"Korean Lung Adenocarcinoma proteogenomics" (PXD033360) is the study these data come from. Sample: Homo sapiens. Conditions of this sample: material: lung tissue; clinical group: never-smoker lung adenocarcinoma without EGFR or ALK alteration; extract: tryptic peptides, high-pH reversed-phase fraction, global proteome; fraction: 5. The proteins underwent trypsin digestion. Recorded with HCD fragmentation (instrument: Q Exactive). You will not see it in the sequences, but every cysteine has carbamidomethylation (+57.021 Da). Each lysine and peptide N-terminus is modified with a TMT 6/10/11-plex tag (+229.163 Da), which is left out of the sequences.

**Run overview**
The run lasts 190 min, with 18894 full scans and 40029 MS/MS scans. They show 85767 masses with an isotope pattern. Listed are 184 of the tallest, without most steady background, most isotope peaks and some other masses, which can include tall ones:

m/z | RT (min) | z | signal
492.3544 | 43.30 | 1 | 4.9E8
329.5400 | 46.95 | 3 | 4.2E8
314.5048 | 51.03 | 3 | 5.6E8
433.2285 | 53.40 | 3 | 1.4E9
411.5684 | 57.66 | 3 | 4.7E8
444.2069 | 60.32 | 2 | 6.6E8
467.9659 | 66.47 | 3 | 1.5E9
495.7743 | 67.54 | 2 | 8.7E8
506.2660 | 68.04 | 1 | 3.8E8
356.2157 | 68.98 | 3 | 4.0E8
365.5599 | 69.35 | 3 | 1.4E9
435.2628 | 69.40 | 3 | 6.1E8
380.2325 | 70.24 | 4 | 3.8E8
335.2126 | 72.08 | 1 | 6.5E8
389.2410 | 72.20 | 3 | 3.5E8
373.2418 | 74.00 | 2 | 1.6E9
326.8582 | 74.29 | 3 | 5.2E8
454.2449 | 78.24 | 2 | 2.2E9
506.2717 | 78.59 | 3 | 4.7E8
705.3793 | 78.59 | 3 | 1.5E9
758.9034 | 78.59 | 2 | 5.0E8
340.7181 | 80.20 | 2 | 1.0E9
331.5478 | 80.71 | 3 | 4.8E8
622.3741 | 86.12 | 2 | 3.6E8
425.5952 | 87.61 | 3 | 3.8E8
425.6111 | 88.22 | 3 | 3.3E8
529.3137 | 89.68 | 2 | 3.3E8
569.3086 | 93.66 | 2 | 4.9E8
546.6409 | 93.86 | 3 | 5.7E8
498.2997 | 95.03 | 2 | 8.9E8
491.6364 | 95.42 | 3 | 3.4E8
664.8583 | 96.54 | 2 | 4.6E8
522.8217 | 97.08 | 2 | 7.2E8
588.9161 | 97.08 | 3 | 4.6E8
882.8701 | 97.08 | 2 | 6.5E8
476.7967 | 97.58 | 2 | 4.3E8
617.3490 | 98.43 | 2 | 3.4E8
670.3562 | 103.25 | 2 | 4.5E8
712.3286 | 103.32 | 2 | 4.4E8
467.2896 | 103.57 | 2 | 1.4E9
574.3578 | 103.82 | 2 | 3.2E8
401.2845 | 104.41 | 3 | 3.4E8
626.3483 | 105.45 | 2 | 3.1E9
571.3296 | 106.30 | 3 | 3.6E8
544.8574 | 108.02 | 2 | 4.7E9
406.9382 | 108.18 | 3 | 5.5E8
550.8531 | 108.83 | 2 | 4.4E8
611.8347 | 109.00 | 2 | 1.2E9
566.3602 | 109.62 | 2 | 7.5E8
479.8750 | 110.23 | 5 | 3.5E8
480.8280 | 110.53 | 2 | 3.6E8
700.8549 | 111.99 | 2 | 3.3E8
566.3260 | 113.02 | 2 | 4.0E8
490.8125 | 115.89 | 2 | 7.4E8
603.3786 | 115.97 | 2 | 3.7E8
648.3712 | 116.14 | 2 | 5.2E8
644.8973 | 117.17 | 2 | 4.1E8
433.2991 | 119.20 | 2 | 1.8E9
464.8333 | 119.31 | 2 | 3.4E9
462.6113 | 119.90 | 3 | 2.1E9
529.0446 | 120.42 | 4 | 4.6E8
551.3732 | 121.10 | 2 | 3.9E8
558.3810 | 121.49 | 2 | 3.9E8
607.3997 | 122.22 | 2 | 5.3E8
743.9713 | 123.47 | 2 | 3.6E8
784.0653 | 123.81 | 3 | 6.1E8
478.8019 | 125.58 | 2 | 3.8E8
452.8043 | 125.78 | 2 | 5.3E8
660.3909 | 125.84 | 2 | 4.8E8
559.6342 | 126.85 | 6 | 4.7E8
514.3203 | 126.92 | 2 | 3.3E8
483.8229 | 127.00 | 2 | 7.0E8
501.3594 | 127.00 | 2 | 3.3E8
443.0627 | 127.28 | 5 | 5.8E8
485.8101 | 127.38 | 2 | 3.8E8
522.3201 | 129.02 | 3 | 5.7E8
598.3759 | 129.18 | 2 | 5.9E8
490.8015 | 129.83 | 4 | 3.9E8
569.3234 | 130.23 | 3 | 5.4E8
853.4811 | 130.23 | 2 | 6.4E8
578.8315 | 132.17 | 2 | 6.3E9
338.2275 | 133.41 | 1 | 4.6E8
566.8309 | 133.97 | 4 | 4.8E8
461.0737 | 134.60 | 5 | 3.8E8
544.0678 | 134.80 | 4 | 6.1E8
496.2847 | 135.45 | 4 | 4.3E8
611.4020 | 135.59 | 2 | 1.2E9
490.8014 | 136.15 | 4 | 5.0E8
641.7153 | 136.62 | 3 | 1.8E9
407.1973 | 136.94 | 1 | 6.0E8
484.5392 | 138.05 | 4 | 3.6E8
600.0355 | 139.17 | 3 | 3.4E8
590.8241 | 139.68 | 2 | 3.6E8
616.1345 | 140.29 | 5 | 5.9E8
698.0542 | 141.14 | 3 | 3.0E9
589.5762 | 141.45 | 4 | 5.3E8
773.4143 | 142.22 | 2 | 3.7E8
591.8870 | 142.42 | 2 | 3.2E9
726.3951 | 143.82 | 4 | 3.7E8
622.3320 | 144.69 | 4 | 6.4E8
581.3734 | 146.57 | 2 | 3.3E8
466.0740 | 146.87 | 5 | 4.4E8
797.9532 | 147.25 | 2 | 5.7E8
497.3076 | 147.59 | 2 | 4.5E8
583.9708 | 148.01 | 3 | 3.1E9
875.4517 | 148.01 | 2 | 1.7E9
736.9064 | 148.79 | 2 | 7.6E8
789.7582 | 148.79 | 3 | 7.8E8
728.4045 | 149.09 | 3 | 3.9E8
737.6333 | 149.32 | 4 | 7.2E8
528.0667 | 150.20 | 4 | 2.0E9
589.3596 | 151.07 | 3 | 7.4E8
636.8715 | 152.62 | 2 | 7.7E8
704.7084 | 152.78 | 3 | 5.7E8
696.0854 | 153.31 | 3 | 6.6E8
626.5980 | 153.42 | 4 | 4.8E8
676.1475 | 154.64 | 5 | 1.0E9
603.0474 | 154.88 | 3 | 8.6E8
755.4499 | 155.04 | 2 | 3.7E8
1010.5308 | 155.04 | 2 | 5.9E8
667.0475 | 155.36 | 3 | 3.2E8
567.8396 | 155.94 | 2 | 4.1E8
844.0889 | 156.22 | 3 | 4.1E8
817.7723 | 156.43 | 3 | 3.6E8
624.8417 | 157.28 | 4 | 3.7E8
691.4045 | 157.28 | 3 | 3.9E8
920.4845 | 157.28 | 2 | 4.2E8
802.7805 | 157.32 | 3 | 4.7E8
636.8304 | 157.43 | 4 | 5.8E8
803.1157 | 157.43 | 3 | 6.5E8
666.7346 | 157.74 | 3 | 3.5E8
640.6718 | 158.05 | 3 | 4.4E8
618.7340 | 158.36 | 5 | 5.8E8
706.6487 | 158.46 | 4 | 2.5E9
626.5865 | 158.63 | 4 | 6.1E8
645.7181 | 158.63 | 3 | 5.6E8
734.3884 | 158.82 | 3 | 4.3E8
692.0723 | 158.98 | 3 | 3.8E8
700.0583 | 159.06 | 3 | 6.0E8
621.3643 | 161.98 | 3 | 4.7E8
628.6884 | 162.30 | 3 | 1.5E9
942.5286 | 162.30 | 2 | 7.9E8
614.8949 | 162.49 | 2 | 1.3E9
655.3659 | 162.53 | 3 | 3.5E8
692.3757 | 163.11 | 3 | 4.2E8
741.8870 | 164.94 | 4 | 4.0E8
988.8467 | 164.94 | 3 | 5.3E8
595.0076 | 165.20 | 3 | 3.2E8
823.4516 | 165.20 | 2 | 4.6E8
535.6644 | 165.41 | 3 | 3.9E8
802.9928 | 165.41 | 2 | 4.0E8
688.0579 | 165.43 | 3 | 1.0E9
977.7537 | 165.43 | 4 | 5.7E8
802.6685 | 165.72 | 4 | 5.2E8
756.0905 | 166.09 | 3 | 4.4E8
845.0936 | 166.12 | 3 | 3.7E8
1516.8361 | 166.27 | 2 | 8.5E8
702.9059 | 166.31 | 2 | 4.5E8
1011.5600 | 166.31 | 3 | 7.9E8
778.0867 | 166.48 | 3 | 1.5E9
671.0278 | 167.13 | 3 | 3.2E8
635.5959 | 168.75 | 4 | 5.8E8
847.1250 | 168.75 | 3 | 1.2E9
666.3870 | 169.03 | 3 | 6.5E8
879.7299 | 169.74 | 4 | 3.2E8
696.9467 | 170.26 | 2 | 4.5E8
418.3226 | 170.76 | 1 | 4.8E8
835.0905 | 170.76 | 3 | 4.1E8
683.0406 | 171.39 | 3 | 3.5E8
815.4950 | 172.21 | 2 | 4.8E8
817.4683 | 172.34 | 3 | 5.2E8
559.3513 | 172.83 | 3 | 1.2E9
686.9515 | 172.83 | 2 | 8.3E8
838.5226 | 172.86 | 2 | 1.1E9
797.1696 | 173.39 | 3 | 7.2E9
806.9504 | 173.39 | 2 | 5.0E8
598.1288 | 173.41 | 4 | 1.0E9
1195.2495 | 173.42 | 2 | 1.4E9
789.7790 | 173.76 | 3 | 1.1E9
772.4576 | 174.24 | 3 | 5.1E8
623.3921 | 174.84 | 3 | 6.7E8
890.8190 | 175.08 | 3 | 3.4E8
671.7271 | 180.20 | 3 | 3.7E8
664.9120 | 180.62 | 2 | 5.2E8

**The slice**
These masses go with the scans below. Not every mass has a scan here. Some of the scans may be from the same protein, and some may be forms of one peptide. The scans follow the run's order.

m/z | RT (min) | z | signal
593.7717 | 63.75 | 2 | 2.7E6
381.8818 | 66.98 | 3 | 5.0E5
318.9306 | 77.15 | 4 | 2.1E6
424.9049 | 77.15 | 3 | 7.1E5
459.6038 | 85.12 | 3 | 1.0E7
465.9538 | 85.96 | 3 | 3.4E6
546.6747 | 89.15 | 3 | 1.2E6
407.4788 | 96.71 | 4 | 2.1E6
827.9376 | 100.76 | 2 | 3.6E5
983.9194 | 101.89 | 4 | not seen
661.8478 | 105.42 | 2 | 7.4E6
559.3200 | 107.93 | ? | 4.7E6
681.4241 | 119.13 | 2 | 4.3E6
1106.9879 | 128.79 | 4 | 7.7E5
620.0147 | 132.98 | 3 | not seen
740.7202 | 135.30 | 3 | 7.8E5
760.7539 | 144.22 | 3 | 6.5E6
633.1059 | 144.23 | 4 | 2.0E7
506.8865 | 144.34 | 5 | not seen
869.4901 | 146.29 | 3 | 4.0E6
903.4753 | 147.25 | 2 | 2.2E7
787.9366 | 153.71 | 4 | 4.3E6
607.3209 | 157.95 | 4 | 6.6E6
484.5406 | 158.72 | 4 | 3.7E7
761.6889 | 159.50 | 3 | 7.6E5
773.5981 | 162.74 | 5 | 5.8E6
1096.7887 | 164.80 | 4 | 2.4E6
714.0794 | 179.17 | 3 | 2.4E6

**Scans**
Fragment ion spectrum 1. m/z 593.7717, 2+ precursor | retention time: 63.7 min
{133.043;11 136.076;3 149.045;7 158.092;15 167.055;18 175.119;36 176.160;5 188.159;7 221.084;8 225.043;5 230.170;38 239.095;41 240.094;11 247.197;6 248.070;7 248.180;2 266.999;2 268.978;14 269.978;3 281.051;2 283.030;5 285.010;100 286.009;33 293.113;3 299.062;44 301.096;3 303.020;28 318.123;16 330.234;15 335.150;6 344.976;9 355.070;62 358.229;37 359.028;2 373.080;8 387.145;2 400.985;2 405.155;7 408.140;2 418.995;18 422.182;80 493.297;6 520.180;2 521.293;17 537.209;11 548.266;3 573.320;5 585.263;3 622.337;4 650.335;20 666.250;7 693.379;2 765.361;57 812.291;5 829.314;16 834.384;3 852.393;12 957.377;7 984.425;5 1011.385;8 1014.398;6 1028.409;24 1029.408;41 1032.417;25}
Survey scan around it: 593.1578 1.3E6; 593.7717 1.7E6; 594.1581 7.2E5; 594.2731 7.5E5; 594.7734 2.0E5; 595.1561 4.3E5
Peak labels:
- y_1, 175.119
- y_2, 335.150
- y_3, 422.182
- y_4, 537.209
- y_5, 666.250
- y_6, 829.314
- b_1, 358.229
- b_2, 521.293
- b_3, 650.335
- b_4, 765.361
- b_5, 852.393
- y_1-17, 158.092
- y_2-17, 318.123
- y_3-17, 405.155
- y_4-17, 520.180
- y_6-17, 812.291
- b_5-18, 834.384
- a_1, 330.234
- a_2, 493.297
- a_3, 622.337
- parent-17^2+, 585.263
- int. YED, 408.140
- C(cam) immonium, 133.043
- Y immonium, 136.076
- cleaved tag, 230.170
Possible peptides:
* QYEDSCR, probability 99%
From: Probable phospholipid-transporting ATPase IIA (ATP9A, O75110)

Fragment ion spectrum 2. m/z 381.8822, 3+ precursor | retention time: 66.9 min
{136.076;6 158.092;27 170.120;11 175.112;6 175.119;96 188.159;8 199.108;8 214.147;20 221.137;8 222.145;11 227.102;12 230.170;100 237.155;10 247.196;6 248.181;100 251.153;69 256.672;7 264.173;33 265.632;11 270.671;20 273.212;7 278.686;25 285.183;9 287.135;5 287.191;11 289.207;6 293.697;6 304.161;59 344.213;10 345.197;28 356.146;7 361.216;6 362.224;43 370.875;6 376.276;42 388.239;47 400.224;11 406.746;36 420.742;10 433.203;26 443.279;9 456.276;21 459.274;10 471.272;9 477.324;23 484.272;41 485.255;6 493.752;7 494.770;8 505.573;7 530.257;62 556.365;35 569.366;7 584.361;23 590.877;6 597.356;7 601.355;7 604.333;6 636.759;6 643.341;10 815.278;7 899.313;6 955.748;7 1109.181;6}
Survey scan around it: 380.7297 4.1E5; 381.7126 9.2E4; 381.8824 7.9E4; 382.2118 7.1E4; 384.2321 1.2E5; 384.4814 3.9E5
Peak labels:
- y_1, 175.119
- y_2, 304.161
- y_3, 433.203
- y_4, 530.257
- y_4^2+, 265.632
- y_5, 643.341
- y_6^2+, 400.224
- b_1, 345.197
- b_2^2+, 251.153
- b_5^2+, 420.742
- y_1-17, 158.092
- y_2-17, 287.135
- b_2-17, 484.272
- b_3-17, 597.356
- int. PEE, 356.146
- cleaved tag, 230.170
Possible peptides:
* DRIPEER, probability 99%
From: Exocyst complex component 6 (EXOC6, Q8TAG9)

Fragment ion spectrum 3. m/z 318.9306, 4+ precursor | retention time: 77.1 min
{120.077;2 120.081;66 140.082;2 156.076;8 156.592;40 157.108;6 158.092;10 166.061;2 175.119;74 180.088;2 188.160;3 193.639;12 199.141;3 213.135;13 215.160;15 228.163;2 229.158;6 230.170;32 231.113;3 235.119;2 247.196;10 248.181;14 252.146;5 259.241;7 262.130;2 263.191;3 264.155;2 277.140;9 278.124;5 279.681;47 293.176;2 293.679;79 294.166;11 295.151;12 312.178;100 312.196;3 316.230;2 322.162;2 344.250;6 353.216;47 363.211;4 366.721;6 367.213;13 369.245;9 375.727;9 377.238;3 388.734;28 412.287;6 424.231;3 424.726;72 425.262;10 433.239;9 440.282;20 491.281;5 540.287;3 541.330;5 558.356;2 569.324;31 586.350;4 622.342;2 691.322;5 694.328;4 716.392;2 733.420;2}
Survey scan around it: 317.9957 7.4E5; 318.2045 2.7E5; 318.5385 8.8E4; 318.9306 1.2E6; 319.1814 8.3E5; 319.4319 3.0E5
Peak labels:
- y_1, 175.119
- y_2, 312.178
- y_2^2+, 156.592
- y_3, 425.262
- y_3^2+, 213.135
- y_4, 540.287
- b_1^2+, 193.639
- b_2^2+, 229.158
- b_3, 586.350
- b_3^2+, 293.679
- b_4, 733.420
- b_4^2+, 367.213
- b_5^2+, 424.726
- y_1-18, 157.108
- y_1-17, 158.092
- y_2-18, 294.166
- y_2-17, 295.151
- b_2-17, 440.282
- b_3-17, 569.324
- b_4-17, 716.392
- a_3, 558.356
- F immonium, 120.081
- cleaved tag, 230.170
Possible peptides:
* RAEFDIHR, probability 99%
From: GATOR2 complex protein MIOS (MIOS, Q9NXC5)

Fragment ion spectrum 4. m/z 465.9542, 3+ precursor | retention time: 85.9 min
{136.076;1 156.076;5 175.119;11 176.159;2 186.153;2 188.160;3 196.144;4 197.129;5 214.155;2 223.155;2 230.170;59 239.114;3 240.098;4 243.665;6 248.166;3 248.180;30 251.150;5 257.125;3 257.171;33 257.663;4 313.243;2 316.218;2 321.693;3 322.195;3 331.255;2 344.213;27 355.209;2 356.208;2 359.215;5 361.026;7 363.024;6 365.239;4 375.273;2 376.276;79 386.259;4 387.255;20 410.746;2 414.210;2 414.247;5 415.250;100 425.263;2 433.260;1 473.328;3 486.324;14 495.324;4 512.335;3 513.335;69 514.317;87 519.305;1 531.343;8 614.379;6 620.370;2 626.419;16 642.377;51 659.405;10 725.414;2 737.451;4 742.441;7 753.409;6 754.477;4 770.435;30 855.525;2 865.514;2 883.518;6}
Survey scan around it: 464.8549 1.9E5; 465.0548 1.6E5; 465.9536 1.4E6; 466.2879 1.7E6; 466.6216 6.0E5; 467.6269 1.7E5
Peak labels:
- y_1, 376.276
- y_2, 513.335
- y_2^2+, 257.171
- y_3, 626.419
- y_4, 754.477
- b_1, 344.213
- b_2, 415.250
- b_3, 514.317
- b_4, 642.377
- b_5, 770.435
- b_6, 883.518
- y_2-18, 495.324
- y_4-17, 737.451
- y_5-17^2+, 433.260
- b_5-17, 753.409
- b_6-18, 865.514
- a_1, 316.218
- a_2, 387.255
- a_3, 486.324
- a_4, 614.379
- a_5, 742.441
- a_6, 855.525
- int. LH-28, 223.155
- int. LH, 251.150
- int. QQ, 257.125
- cleaved tag, 230.170
Possible peptides:
* NAVQQLHK, probability 99%
From: Coiled-coil domain-containing protein 186 (CCDC186, Q7Z3E2)

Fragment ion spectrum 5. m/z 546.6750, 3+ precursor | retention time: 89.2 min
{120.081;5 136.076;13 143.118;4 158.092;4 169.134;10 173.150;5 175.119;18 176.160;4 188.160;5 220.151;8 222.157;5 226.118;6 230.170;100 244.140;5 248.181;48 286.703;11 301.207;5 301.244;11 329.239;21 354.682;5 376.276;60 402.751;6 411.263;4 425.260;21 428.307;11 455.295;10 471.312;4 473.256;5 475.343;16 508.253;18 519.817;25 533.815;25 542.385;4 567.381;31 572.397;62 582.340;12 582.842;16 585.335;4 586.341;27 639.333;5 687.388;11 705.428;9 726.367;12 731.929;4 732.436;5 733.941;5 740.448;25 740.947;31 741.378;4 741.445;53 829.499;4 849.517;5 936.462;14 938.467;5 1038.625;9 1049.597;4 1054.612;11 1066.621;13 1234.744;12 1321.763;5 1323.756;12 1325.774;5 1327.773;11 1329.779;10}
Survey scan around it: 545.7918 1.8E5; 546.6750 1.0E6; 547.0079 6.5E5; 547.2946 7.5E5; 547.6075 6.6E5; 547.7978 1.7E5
Peak labels:
- y_1, 376.276
- y_2, 475.343
- y_3, 572.397
- y_3^2+, 286.703
- y_6, 829.499
- y_8, 1054.612
- b_1, 329.239
- b_2, 428.307
- b_8, 1066.621
- b_8^2+, 533.815
- b_9^2+, 582.340
- b_3-17, 567.381
- b_6-17, 849.517
- b_6-17^2+, 425.260
- b_8-17, 1049.597
- a_1, 301.244
- a_8, 1038.625
- cleaved tag, 230.170
- b_9^2+ isotope, 582.842
Possible peptides:
* VVRPQGAEPVK, probability 99%
From: Calmodulin-regulated spectrin-associated protein 2 (CAMSAP2, Q08AD1)

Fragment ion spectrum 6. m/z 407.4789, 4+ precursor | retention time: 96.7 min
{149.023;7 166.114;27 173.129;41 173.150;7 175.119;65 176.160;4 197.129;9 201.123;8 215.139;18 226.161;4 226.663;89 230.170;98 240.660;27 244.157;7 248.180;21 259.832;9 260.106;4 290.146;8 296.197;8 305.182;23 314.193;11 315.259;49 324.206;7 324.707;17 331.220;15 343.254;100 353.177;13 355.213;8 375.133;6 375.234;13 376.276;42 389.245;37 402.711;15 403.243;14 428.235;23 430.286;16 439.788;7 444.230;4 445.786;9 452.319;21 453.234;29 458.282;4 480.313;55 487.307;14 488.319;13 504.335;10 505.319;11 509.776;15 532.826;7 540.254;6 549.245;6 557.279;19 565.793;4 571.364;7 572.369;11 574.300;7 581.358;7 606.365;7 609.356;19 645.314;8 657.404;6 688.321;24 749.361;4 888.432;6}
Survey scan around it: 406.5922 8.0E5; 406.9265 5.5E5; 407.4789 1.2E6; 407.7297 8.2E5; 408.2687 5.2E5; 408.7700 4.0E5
Peak labels:
- y_1, 175.119
- y_2, 331.220
- y_2^2+, 166.114
- y_5^2+, 353.177
- y_6^2+, 402.711
- y_7^2+, 453.234
- y_8^2+, 509.776
- b_1, 343.254
- b_2, 480.313
- b_2^2+, 240.660
- b_3, 609.356
- b_3^2+, 305.182
- y_2-17, 314.193
- y_3-18, 428.235
- y_4-17, 557.279
- y_5-17, 688.321
- y_7-17, 888.432
- y_7-18^2+, 444.230
- b_5-18^2+, 403.243
- a_1, 315.259
- a_2, 452.319
- a_3, 581.358
- int. TV-28, 173.129
- int. LT-18, 197.129
- int. TV, 201.123
- int. LT, 215.139
- int. MQ, 260.106
- int. MQD, 375.133
- cleaved tag, 230.170
Possible peptides:
* LHELTVMQDRR, probability 99%
From: Kinesin-1 heavy chain (KIF5B, P33176)

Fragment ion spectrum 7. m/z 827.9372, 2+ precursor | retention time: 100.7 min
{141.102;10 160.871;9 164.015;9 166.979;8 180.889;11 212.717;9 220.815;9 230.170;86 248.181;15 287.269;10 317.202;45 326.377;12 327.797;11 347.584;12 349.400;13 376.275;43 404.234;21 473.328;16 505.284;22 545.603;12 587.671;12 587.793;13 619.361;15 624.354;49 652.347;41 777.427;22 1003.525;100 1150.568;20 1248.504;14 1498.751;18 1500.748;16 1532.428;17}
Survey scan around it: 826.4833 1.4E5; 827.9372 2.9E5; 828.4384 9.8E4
Peak labels:
- y_1, 376.275
- y_3, 619.361
- y_5, 777.427
- y_7, 1003.525
- b_1, 317.202
- b_2, 404.234
- b_3, 505.284
- b_4, 652.347
- b_9, 1150.568
- a_4, 624.354
- cleaved tag, 230.170
Possible peptides:
* SSTFPESANEK, probability 99%
From: Coiled-coil domain-containing protein 186 (CCDC186, Q7Z3E2)

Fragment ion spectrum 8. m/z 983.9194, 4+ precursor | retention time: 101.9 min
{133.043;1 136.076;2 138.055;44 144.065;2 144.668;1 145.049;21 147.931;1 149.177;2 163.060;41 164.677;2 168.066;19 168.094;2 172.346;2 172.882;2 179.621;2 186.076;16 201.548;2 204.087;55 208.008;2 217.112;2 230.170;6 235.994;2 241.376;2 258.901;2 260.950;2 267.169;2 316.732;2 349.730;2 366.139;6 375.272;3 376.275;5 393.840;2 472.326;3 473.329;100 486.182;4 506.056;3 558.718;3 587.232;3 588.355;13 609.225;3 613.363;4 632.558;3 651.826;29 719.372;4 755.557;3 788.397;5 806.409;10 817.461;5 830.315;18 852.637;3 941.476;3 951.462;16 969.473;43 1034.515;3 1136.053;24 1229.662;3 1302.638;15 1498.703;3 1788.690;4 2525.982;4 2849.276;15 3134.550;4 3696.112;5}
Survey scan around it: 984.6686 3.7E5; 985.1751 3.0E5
Peak labels:
- y_1, 376.275
- y_2, 473.329
- y_3, 588.355
- y_5, 817.461
- y_9, 1302.638
- y_9^2+, 651.826
- ox HexNAc fragment, 138.055
- ox HexNAc fragment, 144.065
- ox HexNAc-2H2O, 168.066
- ox HexNAc-H2O, 186.076
- ox HexNAc, 204.087
- ox HexHexNAc, 366.139
- Y0^2+, 1034.515
- Y1^2+, 1136.053
- int. PPMC, 486.182
- int. PPMCT, 587.232
- C(cam) immonium, 133.043
- Y immonium, 136.076
- cleaved tag, 230.170
Possible peptides:
* N[+1864.6342]ATSYPPMCTQDPK, probability 90%
From: Liver carboxylesterase 1 (CES1, P23141)

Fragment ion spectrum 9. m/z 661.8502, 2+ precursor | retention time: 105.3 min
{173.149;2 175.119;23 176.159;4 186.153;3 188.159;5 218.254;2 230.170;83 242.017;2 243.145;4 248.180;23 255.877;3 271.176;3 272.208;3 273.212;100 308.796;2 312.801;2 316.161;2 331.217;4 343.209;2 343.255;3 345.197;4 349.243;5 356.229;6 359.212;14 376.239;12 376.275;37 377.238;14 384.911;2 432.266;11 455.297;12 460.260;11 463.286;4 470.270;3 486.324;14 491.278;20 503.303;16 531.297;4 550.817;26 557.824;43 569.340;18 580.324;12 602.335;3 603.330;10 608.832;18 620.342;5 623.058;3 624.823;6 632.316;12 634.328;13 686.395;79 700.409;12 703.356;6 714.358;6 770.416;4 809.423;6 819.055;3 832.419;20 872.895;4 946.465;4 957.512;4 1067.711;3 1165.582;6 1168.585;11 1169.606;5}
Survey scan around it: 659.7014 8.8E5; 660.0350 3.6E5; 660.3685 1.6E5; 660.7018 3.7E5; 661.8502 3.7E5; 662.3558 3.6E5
Peak labels:
- y_1, 376.275
- y_3, 620.342
- y_6, 946.465
- b_1, 377.238
- b_2, 491.278
- b_4, 703.356
- y_3-18, 602.335
- a_1, 349.243
- a_2, 463.286
- cleaved tag, 230.170
Possible peptides:
* FNPDEDK, probability 98%
From: Pre-mRNA-processing factor 17 (CDC40, O60508)

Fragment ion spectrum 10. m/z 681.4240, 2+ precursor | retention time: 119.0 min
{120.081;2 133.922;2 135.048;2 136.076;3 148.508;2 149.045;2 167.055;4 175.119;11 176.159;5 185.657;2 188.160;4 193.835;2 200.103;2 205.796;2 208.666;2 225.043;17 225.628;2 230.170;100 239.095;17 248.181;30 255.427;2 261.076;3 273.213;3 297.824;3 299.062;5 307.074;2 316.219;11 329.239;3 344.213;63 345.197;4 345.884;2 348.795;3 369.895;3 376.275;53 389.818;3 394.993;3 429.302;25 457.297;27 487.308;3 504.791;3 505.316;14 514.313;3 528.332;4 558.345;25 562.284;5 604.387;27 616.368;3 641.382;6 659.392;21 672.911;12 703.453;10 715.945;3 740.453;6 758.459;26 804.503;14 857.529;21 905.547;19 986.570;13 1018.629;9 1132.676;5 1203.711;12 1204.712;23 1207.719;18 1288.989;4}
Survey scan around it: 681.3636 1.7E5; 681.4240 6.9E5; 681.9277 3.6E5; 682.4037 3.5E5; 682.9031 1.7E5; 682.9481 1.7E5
Peak labels:
- y_1, 376.275
- y_2, 505.316
- y_3, 604.387
- y_4, 703.453
- y_5, 804.503
- y_6, 905.547
- y_7, 1018.629
- b_1, 344.213
- b_2, 457.297
- b_3, 558.345
- b_4, 659.392
- b_5, 758.459
- b_6, 857.529
- b_7, 986.570
- y_2-18, 487.308
- b_4-18, 641.382
- b_5-18, 740.453
- a_1, 316.219
- a_2, 429.302
- parent-17^2+, 672.911
- cleaved tag, 230.170
Possible peptides:
* NITTVVEK, probability 99%
From: Exocyst complex component 6 (EXOC6, Q8TAG9)

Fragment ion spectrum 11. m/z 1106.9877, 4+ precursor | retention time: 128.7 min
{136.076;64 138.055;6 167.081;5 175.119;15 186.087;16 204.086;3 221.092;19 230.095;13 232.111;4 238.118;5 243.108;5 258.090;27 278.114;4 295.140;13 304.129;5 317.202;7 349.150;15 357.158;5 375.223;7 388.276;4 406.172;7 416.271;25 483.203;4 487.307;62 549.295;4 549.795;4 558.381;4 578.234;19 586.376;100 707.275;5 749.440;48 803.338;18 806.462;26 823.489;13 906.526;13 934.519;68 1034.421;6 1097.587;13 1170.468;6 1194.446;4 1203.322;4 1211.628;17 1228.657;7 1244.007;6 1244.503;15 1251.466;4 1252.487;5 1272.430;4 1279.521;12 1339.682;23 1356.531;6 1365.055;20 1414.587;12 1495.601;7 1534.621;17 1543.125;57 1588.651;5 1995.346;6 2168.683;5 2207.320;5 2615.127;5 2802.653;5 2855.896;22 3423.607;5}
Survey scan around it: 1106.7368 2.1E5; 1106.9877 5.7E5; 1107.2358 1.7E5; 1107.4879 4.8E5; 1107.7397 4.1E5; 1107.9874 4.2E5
Peak labels:
- y_1, 175.119
- y_5, 578.234
- y_6, 707.275
- y_9, 1034.421
- y_10, 1194.446
- y_11, 1251.466
- y_14^2+, 803.338
- y_20^2+, 1170.468
- y_21^2+, 1244.007
- y_22^2+, 1279.521
- y_24^2+, 1365.055
- y_25^2+, 1414.587
- y_27^2+, 1543.125
- b_1, 317.202
- b_2, 416.271
- b_3, 487.307
- b_4, 586.376
- b_5, 749.440
- b_6, 806.462
- b_7, 934.519
- b_8, 1097.587
- b_10, 1211.628
- b_11, 1339.682
- y_14-17, 1588.651
- y_24-17^2+, 1356.531
- y_27-17^2+, 1534.621
- a_2, 388.276
- a_4, 558.381
- a_7, 906.526
- int. GQ, 186.087
- int. YG, 221.092
- int. PC-28, 230.095
- int. GGQ, 243.108
- int. PC, 258.090
- int. YGG, 278.114
- int. YGQ, 349.150
- int. PCV, 357.158
- int. GQYG, 406.172
- Y immonium, 136.076
- y_21^2+ isotope, 1244.503
Possible peptides:
* SVAVYGQYGGQPCVGNAFETQSCEPTRGCPTEEGCGER picked at isotope +1, probability 99%
From: Complement component C7 (C7, P10643)

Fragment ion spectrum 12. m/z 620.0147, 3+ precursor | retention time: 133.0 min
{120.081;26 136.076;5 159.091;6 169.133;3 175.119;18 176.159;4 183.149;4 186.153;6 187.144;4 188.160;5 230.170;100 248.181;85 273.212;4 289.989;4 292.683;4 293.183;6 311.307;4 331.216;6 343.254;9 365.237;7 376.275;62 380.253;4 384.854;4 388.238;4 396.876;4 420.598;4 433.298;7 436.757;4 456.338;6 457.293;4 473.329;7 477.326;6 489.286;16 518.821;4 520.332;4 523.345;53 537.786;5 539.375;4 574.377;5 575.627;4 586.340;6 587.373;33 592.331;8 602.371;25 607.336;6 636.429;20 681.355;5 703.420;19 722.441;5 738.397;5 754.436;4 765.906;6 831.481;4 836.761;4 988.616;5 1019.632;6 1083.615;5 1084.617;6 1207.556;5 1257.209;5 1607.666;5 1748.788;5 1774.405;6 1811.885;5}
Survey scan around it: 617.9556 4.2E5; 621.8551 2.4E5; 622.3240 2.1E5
Peak labels:
- y_1, 376.275
- y_2, 523.345
- y_3, 636.429
- b_1, 331.216
- b_2, 388.238
- b_3, 489.286
- b_4, 602.371
- b_5, 703.420
- b_6, 831.481
- a_4, 574.377
- F immonium, 120.081
- cleaved tag, 230.170
Possible peptides:
* TGTLTQNEM[+15.9949]IFK picked at isotope +1, probability 99%
From: Probable phospholipid-transporting ATPase IIA (ATP9A, O75110) (or a close relative)

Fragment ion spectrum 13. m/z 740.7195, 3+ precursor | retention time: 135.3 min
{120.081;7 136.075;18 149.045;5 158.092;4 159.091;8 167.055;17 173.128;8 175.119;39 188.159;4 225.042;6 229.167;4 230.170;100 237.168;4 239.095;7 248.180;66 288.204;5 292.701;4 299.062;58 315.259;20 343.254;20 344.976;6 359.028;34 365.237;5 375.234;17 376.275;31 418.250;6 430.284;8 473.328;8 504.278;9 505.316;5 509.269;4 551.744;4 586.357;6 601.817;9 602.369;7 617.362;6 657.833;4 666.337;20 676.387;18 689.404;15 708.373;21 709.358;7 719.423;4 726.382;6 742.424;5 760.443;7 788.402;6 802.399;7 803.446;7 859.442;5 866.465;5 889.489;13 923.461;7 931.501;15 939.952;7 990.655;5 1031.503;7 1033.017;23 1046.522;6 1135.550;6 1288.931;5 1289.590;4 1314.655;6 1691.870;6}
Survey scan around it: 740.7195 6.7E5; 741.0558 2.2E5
Peak labels:
- y_1, 175.119
- y_2, 288.204
- y_3, 375.234
- y_4, 504.278
- y_5, 617.362
- y_6, 803.446
- y_7, 931.501
- y_8, 1046.522
- y_9^2+, 601.817
- y_10^2+, 666.337
- b_1, 343.254
- b_2, 430.284
- b_4, 602.369
- b_5, 689.404
- b_6, 760.443
- b_7, 889.489
- b_11^2+, 709.358
- b_12^2+, 802.399
- b_14^2+, 923.461
- y_1-17, 158.092
- y_10-17, 1314.655
- y_10-17^2+, 657.833
- b_6-18, 742.424
- a_1, 315.259
- a_3, 473.328
- W immonium, 159.091
- cleaved tag, 230.170
Possible peptides:
* ISATSAEERDQWIESIR, probability 99%
From: Cytohesin-4 (CYTH4, Q9UIA0)

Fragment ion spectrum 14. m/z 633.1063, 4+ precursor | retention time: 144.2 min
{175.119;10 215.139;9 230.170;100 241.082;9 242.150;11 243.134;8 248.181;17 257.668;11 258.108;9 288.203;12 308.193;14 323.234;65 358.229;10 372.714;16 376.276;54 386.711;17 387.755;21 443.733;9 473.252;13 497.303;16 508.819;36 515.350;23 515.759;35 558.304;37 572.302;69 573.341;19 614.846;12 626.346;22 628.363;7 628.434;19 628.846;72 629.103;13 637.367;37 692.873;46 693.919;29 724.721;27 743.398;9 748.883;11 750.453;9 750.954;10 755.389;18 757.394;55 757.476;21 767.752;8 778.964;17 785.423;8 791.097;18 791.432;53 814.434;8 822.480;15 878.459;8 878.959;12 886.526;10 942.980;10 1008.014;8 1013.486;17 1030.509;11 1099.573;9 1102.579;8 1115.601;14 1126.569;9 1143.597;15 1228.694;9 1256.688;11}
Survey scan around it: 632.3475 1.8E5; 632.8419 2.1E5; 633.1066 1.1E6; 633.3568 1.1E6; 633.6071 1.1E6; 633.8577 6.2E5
Peak labels:
- y_1, 376.276
- y_3^2+, 323.234
- y_4^2+, 387.755
- y_6^2+, 508.819
- y_7^2+, 573.341
- y_8^2+, 637.367
- y_10^2+, 750.453
- y_11^2+, 778.964
- y_12^2+, 822.480
- b_2, 358.229
- b_3^2+, 257.668
- b_5^2+, 386.711
- b_6^2+, 443.733
- b_8, 1030.509
- b_8^2+, 515.759
- b_9, 1143.597
- b_9^2+, 572.302
- b_10, 1256.688
- b_10^2+, 628.846
- b_11^2+, 692.873
- b_12^2+, 757.394
- b_14^2+, 878.459
- b_15^2+, 942.980
- y_2-17, 515.350
- y_3-17, 628.434
- y_4-17, 757.476
- y_5-17, 886.526
- y_8-18^2+, 628.363
- b_3-17, 497.303
- b_4-17, 626.346
- b_5-17, 755.389
- b_8-17, 1013.486
- b_9-17, 1126.569
- b_12-17^2+, 748.883
- a_9, 1115.601
- int. EL-28, 215.139
- int. LQ, 242.150
- int. EL, 243.134
- int. QE, 258.108
- cleaved tag, 230.170
- y_10^2+ isotope, 750.954
- b_14^2+ isotope, 878.959
Possible peptides:
* GAREENSGLLQELEELRK, probability 99%
From: CAP-Gly domain-containing linker protein 1 (CLIP1, P30622)

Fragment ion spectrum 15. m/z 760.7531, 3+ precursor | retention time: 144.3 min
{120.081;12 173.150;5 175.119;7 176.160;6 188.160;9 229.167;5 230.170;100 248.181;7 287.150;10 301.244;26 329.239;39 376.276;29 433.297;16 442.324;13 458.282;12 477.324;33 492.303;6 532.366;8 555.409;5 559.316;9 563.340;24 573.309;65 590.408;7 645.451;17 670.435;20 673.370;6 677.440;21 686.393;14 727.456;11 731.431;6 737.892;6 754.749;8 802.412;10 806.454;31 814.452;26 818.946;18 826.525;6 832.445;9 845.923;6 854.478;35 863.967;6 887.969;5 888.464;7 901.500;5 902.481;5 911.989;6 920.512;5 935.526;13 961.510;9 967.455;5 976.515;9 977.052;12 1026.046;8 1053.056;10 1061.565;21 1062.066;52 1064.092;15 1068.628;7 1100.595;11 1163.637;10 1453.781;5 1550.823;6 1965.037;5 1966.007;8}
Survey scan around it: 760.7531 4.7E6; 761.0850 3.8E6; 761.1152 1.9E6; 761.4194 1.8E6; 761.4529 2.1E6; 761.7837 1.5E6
Peak labels:
- y_1, 376.276
- y_2, 477.324
- y_3, 590.408
- y_4, 677.440
- y_6, 935.526
- y_8, 1163.637
- y_12^2+, 854.478
- y_13^2+, 911.989
- y_14^2+, 976.515
- b_1, 329.239
- b_2, 458.282
- b_3, 573.309
- b_4, 686.393
- b_5, 814.452
- b_7^2+, 559.316
- b_9^2+, 673.370
- b_10^2+, 737.892
- b_11^2+, 802.412
- b_12^2+, 845.923
- b_7-17, 1100.595
- a_1, 301.244
- parent-18^3+, 754.749
- F immonium, 120.081
- cleaved tag, 230.170
Possible peptides:
* VEDLQFRVEEESITK, probability 99%
From: CAP-Gly domain-containing linker protein 1 (CLIP1, P30622) (or a close relative)
Another precursor seems to contribute: VLLDGVQNPRAEDLVGK (3+, m/z 761.12): y_2 433.297, b_2 442.324, y_3 532.366, b_3 555.409, y_4 645.451, b_4 670.435, b_5 727.456, b_6 826.525, b_8 1068.628

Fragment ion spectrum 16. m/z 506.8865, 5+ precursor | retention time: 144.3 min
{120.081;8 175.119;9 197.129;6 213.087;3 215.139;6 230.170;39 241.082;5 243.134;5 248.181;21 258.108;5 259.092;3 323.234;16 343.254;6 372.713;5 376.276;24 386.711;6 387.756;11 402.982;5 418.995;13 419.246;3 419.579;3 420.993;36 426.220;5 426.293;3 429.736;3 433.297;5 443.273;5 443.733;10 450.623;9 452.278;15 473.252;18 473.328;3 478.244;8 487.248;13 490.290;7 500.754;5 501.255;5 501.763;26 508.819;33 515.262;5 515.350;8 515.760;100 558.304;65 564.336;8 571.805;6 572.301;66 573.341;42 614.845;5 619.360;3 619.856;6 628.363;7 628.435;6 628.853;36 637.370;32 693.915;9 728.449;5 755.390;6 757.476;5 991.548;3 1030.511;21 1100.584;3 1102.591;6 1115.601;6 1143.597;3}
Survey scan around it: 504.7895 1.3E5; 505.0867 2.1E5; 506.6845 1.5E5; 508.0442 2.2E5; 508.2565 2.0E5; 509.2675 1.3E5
Peak labels:
- y_1, 376.276
- y_3^2+, 323.234
- y_4^2+, 387.756
- y_5^2+, 452.278
- y_6^2+, 508.819
- y_7^2+, 573.341
- y_8^2+, 637.370
- y_9^2+, 693.915
- b_5^2+, 386.711
- b_6^2+, 443.733
- b_7^2+, 487.248
- b_8, 1030.511
- b_8^2+, 515.760
- b_9, 1143.597
- b_9^2+, 572.301
- y_2-17, 515.350
- y_3-17, 628.435
- y_4-17, 757.476
- y_5-18^2+, 443.273
- y_7-18^2+, 564.336
- y_8-18^2+, 628.363
- b_5-17, 755.390
- b_7-18^2+, 478.244
- a_9, 1115.601
- int. EL-28, 215.139
- int. EE-18, 241.082
- int. EL, 243.134
- int. QE, 258.108
- int. EE, 259.092
- cleaved tag, 230.170
Possible peptides:
* GAREENSGLLQELEELRK picked at isotope +1, probability 99%
From: CAP-Gly domain-containing linker protein 1 (CLIP1, P30622)

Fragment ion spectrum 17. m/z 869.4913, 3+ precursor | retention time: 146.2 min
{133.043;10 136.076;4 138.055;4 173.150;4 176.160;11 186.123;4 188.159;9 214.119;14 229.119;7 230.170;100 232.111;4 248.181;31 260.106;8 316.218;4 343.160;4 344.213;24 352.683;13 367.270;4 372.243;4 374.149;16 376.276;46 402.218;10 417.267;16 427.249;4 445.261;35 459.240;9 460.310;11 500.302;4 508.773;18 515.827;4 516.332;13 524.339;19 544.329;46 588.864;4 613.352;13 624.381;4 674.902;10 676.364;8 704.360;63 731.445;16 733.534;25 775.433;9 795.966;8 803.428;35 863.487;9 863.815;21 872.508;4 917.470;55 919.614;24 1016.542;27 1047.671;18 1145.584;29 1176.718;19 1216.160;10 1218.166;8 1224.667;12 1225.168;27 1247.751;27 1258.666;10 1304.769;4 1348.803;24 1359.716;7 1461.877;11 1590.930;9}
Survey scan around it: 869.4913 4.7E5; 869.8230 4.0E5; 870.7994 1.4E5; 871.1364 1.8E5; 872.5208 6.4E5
Peak labels:
- y_1, 376.276
- y_2, 733.534
- y_2^2+, 367.270
- y_3, 919.614
- y_3^2+, 460.310
- y_4, 1047.671
- y_4^2+, 524.339
- y_5, 1176.718
- y_5^2+, 588.864
- y_6, 1247.751
- y_6^2+, 624.381
- y_7, 1348.803
- y_7^2+, 674.902
- y_8, 1461.877
- y_8^2+, 731.445
- y_9, 1590.930
- y_9^2+, 795.966
- b_1, 344.213
- b_2, 445.261
- b_3, 544.329
- b_4, 704.360
- b_5, 803.428
- b_6, 917.470
- b_7, 1016.542
- b_8, 1145.584
- b_9, 1258.666
- b_10, 1359.716
- y_4-17^2+, 515.827
- b_2-18, 427.249
- a_1, 316.218
- a_2, 417.267
- a_3, 516.332
- a_4, 676.364
- a_5, 775.433
- parent-18^3+, 863.487
- parent-17^3+, 863.815
- int. VN-28, 186.123
- int. VN, 214.119
- int. VE, 229.119
- int. VC-28, 232.111
- int. VC, 260.106
- int. NVE, 343.160
- int. CVN, 374.149
- C(cam) immonium, 133.043
- cleaved tag, 230.170
Possible peptides:
* NTVCVNVELTAEQWKK, probability 99%
From: Kinesin-1 heavy chain (KIF5B, P33176)

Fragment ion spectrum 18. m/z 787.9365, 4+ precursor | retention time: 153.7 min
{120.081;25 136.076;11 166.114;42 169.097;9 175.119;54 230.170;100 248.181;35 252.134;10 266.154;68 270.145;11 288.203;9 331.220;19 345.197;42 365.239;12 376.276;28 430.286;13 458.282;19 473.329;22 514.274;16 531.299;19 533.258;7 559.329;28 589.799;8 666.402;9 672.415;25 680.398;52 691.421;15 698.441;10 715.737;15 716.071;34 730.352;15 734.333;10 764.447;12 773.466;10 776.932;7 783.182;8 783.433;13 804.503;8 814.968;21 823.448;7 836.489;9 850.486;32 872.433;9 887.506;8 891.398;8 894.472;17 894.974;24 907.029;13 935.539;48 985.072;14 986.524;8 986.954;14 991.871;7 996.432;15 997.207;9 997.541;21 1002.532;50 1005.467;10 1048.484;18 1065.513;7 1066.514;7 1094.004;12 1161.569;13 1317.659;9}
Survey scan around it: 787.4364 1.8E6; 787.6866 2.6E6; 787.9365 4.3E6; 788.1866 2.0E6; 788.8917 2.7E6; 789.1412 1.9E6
Peak labels:
- y_1, 175.119
- y_2, 331.220
- y_2^2+, 166.114
- y_4, 531.299
- y_4^2+, 266.154
- y_9, 1065.513
- y_9^2+, 533.258
- y_10^2+, 589.799
- y_17^2+, 894.472
- y_18^3+, 715.737
- b_1, 345.197
- b_2, 458.282
- b_3, 559.329
- b_4, 672.415
- b_5, 773.466
- b_6, 887.506
- b_7, 1002.532
- b_8^2+, 680.398
- b_10^2+, 764.447
- b_11^2+, 814.968
- b_12^2+, 850.486
- b_13^2+, 907.029
- b_14^2+, 935.539
- b_15^2+, 985.072
- y_4-17, 514.274
- y_6-17, 730.352
- y_9-17, 1048.484
- y_10-17, 1161.569
- y_12-17, 1317.659
- a_2, 430.286
- parent-17^4+, 783.182
- int. PA, 169.097
- int. PAT-18, 252.134
- int. PAT, 270.145
- F immonium, 120.081
- cleaved tag, 230.170
- y_18^3+ isotope, 716.071
- parent-17^4+ isotope, 783.433
- y_17^2+ isotope, 894.974
- y_9 isotope, 1066.514
Possible peptides:
* DITLTNDKPATAIGVIGNFTDAERR picked at isotope +2, probability 99%
From: Kinesin-1 heavy chain (KIF5B, P33176)

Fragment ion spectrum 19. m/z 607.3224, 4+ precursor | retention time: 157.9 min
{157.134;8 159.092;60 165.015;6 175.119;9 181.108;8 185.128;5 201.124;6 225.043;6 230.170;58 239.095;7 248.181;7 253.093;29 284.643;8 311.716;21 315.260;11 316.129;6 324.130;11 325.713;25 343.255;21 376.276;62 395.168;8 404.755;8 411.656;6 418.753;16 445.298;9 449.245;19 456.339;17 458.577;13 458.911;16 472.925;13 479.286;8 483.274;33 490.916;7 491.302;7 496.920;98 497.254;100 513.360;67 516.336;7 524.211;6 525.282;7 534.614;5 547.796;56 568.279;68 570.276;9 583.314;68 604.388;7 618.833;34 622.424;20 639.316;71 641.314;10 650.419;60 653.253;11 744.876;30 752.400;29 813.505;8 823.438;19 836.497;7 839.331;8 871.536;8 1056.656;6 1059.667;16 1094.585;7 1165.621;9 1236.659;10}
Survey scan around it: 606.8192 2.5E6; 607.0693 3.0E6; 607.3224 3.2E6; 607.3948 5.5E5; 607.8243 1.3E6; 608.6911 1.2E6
Peak labels:
- y_1, 376.276
- b_1, 343.255
- b_2, 456.339
- b_3, 513.360
- b_4, 650.419
- b_4^2+, 325.713
- b_5, 836.497
- b_5^2+, 418.753
- b_6^2+, 483.274
- b_7, 1094.585
- b_7^2+, 547.796
- b_8, 1165.621
- b_8^2+, 583.314
- b_9, 1236.659
- b_9^2+, 618.833
- b_10^3+, 458.577
- b_11^2+, 744.876
- b_11^3+, 496.920
- b_12^3+, 534.614
- a_1, 315.260
- a_4, 622.424
- int. LA-28, 157.134
- int. LA, 185.128
- int. HD, 253.093
- int. WE, 316.129
- int. AHD, 324.130
- int. AAHD, 395.168
- W immonium, 159.092
- cleaved tag, 230.170
- b_10^3+ isotope, 458.911
- b_11^3+ isotope, 497.254
Possible peptides:
* LLGHWEEAAHDLAFACK, probability 99%
From: Putative protein FAM10A5 (ST13P5, Q8NFI4)

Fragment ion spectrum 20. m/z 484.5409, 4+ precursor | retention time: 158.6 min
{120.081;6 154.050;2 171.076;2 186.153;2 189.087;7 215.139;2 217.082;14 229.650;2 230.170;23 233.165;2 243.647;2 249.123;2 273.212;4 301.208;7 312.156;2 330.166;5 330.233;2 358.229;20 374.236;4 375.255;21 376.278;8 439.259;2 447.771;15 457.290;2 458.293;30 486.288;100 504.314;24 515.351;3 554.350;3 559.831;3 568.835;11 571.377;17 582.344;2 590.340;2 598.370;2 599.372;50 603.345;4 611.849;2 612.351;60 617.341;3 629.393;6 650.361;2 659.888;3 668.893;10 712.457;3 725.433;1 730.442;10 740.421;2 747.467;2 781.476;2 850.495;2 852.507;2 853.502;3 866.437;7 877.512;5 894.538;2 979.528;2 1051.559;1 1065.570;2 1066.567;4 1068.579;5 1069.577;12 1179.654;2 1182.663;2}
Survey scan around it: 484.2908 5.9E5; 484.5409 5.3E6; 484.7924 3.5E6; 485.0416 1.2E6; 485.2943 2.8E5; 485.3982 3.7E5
Peak labels:
- y_1, 376.278
- y_4, 747.467
- y_4^2+, 374.236
- y_5, 894.538
- y_5^2+, 447.771
- y_6^2+, 504.314
- y_7^2+, 568.835
- y_8^2+, 612.351
- y_9^2+, 668.893
- y_10^2+, 725.433
- b_1, 301.208
- b_2, 358.229
- b_3, 486.288
- b_4, 599.372
- b_5, 712.457
- y_2-17, 515.351
- y_3-17, 629.393
- y_4-17, 730.442
- y_5-17, 877.512
- y_5-17^2+, 439.259
- y_7-18^2+, 559.831
- y_8-18^2+, 603.345
- y_9-18^2+, 659.888
- b_4-17, 582.344
- b_6-18, 781.476
- a_1, 273.212
- a_2, 330.233
- a_3, 458.293
- a_4, 571.377
- int. SE-28, 189.087
- int. SE, 217.082
- int. FT, 249.123
- int. LSE-18, 312.156
- int. LSE, 330.166
- F immonium, 120.081
- cleaved tag, 230.170
Possible peptides:
* AGQLLSELFTNRK, probability 85%
* AGQLISELFTNRK, probability 10%
From: Liver carboxylesterase 1 (CES1, P23141) (or a close relative)

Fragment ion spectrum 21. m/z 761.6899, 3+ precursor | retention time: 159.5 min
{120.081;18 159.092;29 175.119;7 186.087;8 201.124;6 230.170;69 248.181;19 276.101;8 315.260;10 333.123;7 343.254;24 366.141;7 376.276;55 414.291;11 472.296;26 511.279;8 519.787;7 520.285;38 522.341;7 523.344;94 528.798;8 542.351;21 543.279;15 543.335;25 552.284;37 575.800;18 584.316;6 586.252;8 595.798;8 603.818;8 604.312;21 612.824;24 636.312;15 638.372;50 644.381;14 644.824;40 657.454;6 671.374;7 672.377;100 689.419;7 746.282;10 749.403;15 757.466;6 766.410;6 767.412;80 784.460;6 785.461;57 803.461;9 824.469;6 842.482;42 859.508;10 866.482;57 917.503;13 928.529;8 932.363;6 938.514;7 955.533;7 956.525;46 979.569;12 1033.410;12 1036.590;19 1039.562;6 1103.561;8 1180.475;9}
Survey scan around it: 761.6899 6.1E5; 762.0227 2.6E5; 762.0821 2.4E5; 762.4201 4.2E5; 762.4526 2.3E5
Peak labels:
- y_1, 175.119
- y_4, 586.252
- y_5, 746.282
- y_6, 932.363
- y_7, 1033.410
- y_8, 1180.475
- b_1, 343.254
- b_2, 414.291
- b_3, 542.351
- b_4, 689.419
- b_5, 803.461
- b_6, 917.503
- a_1, 315.260
- F immonium, 120.081
- W immonium, 159.092
- cleaved tag, 230.170
Possible peptides:
* LAQFNNWFTWCHNCR, probability 99%
From: GATOR2 complex protein MIOS (MIOS, Q9NXC5)

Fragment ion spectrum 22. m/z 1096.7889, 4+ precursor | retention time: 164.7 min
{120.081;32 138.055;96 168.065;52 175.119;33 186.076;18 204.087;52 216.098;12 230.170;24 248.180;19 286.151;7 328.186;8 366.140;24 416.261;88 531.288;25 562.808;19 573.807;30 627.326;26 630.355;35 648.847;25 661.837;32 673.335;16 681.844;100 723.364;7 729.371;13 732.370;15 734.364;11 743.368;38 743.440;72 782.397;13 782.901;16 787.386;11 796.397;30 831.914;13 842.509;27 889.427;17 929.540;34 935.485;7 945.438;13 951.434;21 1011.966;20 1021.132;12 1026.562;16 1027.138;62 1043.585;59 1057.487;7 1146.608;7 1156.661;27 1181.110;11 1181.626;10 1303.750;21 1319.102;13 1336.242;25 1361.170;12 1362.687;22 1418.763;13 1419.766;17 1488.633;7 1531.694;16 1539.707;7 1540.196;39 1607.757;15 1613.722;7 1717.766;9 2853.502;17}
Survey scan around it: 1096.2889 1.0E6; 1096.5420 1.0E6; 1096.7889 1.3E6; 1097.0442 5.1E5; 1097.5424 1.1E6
Peak labels:
- y_1, 175.119
- y_3, 416.261
- y_4, 531.288
- y_5, 630.355
- y_6, 743.440
- y_7, 842.509
- y_8, 929.540
- y_9, 1043.585
- y_10, 1156.661
- y_12, 1418.763
- y_20^2+, 1181.110
- b_9, 1146.608
- b_9^2+, 573.807
- b_11, 1362.687
- b_11^2+, 681.844
- b_12^2+, 732.370
- b_13^2+, 796.397
- b_14^2+, 831.914
- b_15^2+, 889.427
- b_26^2+, 1540.196
- b_26^3+, 1027.138
- b_27^2+, 1613.722
- y_2-17, 286.151
- y_9-17, 1026.562
- b_11-17^2+, 673.335
- b_12-18^2+, 723.364
- b_13-18^2+, 787.386
- b_16-17^2+, 945.438
- b_26-17^2+, 1531.694
- int. NT, 216.098
- int. IVD, 328.186
- F immonium, 120.081
- cleaved tag, 230.170
- y_12 isotope, 1419.766
Possible peptides:
* RQLSSSSGNTDTQADEDERAQ[+0.9840]ESQIDFLNSVIVDLQR picked at isotope +2, probability 45%
* RQLSSSSGNTDTQADEDERAQESQ[+0.9840]IDFLNSVIVDLQR picked at isotope +2, probability 35%
* RQLSSSSGNTDTQADEDERAQESQIDFLNSVIVDLQR picked at isotope +3, probability 10%
From: CAP-Gly domain-containing linker protein 1 (CLIP1, P30622)

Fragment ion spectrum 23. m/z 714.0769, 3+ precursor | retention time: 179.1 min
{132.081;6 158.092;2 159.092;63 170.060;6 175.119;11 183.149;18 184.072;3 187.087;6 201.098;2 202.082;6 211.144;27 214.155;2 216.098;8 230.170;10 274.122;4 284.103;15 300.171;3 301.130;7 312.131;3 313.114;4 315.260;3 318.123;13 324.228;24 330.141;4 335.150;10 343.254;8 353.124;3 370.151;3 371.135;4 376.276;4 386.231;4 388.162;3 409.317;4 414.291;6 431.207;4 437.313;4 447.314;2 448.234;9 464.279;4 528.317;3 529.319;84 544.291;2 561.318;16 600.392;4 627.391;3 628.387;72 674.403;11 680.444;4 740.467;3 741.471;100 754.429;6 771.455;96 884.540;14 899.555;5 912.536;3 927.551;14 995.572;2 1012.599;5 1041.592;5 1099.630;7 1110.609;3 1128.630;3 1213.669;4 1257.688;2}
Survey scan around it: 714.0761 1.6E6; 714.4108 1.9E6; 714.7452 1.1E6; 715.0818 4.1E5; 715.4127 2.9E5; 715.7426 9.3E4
Peak labels:
- y_1, 175.119
- y_2, 335.150
- y_3, 448.234
- y_4, 561.318
- y_5, 674.403
- y_6, 771.455
- y_6^2+, 386.231
- y_7, 884.540
- y_8, 1012.599
- y_9, 1099.630
- y_10, 1213.669
- b_1, 343.254
- b_2, 414.291
- b_3, 529.319
- b_4, 628.387
- b_5, 741.471
- b_6, 927.551
- b_7, 1041.592
- b_8, 1128.630
- y_1-17, 158.092
- y_2-17, 318.123
- y_3-17, 431.207
- y_4-17, 544.291
- y_6-17, 754.429
- y_8-17, 995.572
- b_8-18, 1110.609
- a_1, 315.260
- a_4, 600.392
- a_6, 899.555
- int. IP-28, 183.149
- int. NS-18, 184.072
- int. NS, 202.082
- int. IP, 211.144
- int. SQ, 216.098
- int. IC, 274.122
- int. LW, 300.171
- int. WN, 301.130
- int. NSQ-18, 312.131
- int. IPL, 324.228
- int. NSQ, 330.141
- int. WNS-18, 370.151
- int. WNS, 388.162
- int. IPLL, 437.313
- W immonium, 159.092
- cleaved tag, 230.170
Possible peptides:
* LADVLWNSQIPLLICR, probability 99%
From: NEDD8-activating enzyme E1 regulatory subunit (NAE1, Q13564)

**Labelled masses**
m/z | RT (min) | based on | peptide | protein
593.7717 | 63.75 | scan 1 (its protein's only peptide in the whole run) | QYEDSCR | ATP9A (rests on one peptide)
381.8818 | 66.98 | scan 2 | DRIPEER | EXOC6
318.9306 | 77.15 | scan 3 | RAEFDIHR | MIOS
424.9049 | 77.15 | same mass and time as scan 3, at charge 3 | RAEFDIHR | MIOS
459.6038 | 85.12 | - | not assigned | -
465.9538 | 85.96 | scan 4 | NAVQQLHK | CCDC186
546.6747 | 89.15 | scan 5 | VVRPQGAEPVK | CAMSAP2
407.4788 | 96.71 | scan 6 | LHELTVMQDRR | KIF5B
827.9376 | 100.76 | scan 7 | SSTFPESANEK | CCDC186
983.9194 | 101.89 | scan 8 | N[+1864.6342]ATSYPPMCTQDPK | CES1
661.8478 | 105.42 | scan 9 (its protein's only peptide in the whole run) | FNPDEDK | CDC40 (rests on one peptide)
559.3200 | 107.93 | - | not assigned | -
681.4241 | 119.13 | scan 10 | NITTVVEK | EXOC6
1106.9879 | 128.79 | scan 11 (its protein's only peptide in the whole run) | SVAVYGQYGGQPCVGNAFETQSCEPTRGCPTEEGCGER picked at isotope +1 | C7 (rests on one peptide)
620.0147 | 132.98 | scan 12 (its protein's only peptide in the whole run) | TGTLTQNEM[+15.9949]IFK picked at isotope +1 | ATP9A (or a close relative) (rests on one peptide)
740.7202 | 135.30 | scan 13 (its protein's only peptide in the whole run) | ISATSAEERDQWIESIR | CYTH4 (rests on one peptide)
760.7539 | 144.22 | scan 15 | VEDLQFRVEEESITK | CLIP1 (or a close relative)
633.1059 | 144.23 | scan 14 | GAREENSGLLQELEELRK | CLIP1
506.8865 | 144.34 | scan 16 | GAREENSGLLQELEELRK picked at isotope +1 | CLIP1
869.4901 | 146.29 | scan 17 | NTVCVNVELTAEQWKK | KIF5B
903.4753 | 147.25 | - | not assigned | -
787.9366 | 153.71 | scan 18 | DITLTNDKPATAIGVIGNFTDAERR picked at isotope +2 | KIF5B
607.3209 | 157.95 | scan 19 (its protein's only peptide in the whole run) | LLGHWEEAAHDLAFACK | ST13P5 (rests on one peptide)
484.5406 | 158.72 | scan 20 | AGQLLSELFTNRK | CES1 (or a close relative)
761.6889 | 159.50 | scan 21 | LAQFNNWFTWCHNCR | MIOS
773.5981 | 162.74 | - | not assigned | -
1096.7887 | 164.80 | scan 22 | RQLSSSSGNTDTQADEDERAQ[+0.9840]ESQIDFLNSVIVDLQR picked at isotope +2 (uncertain) | CLIP1
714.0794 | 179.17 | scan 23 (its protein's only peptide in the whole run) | LADVLWNSQIPLLICR | NAE1 (rests on one peptide)

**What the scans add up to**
- Scans 1 and 12: 2 peptides of Probable phospholipid-transporting ATPase IIA (ATP9A, O75110). These scans cover residues 393-404 and 487-493 of its 1047 residues. 1 of the peptides could also come from a close relative.
- Scans 2 and 10: 2 peptides of Exocyst complex component 6 (EXOC6, Q8TAG9). These scans cover residues 124-131 and 249-255 of its 804 residues.
- Scans 3 and 21: 2 peptides of GATOR2 complex protein MIOS (MIOS, Q9NXC5). These scans cover residues 713-720 and 817-831 of its 875 residues.
- Scans 4 and 7: 2 peptides of Coiled-coil domain-containing protein 186 (CCDC186, Q7Z3E2). These scans cover residues 124-134 and 281-288 of its 898 residues.
- Scans 6, 17 and 18: 3 peptides of Kinesin-1 heavy chain (KIF5B, P33176). These scans cover residues 327-342, 395-419 and 765-775 of its 963 residues.
- Scans 8 and 20: 2 peptides of Liver carboxylesterase 1 (CES1, P23141). These scans cover residues 79-105 of its 567 residues. 1 of the peptides could also come from a close relative.
- Scans 14, 15, 16 and 22: 3 peptides of CAP-Gly domain-containing linker protein 1 (CLIP1, P30622). These scans cover residues 438-452, 1060-1077 and 1299-1335 of its 1438 residues. 1 of the peptides could also come from a close relative.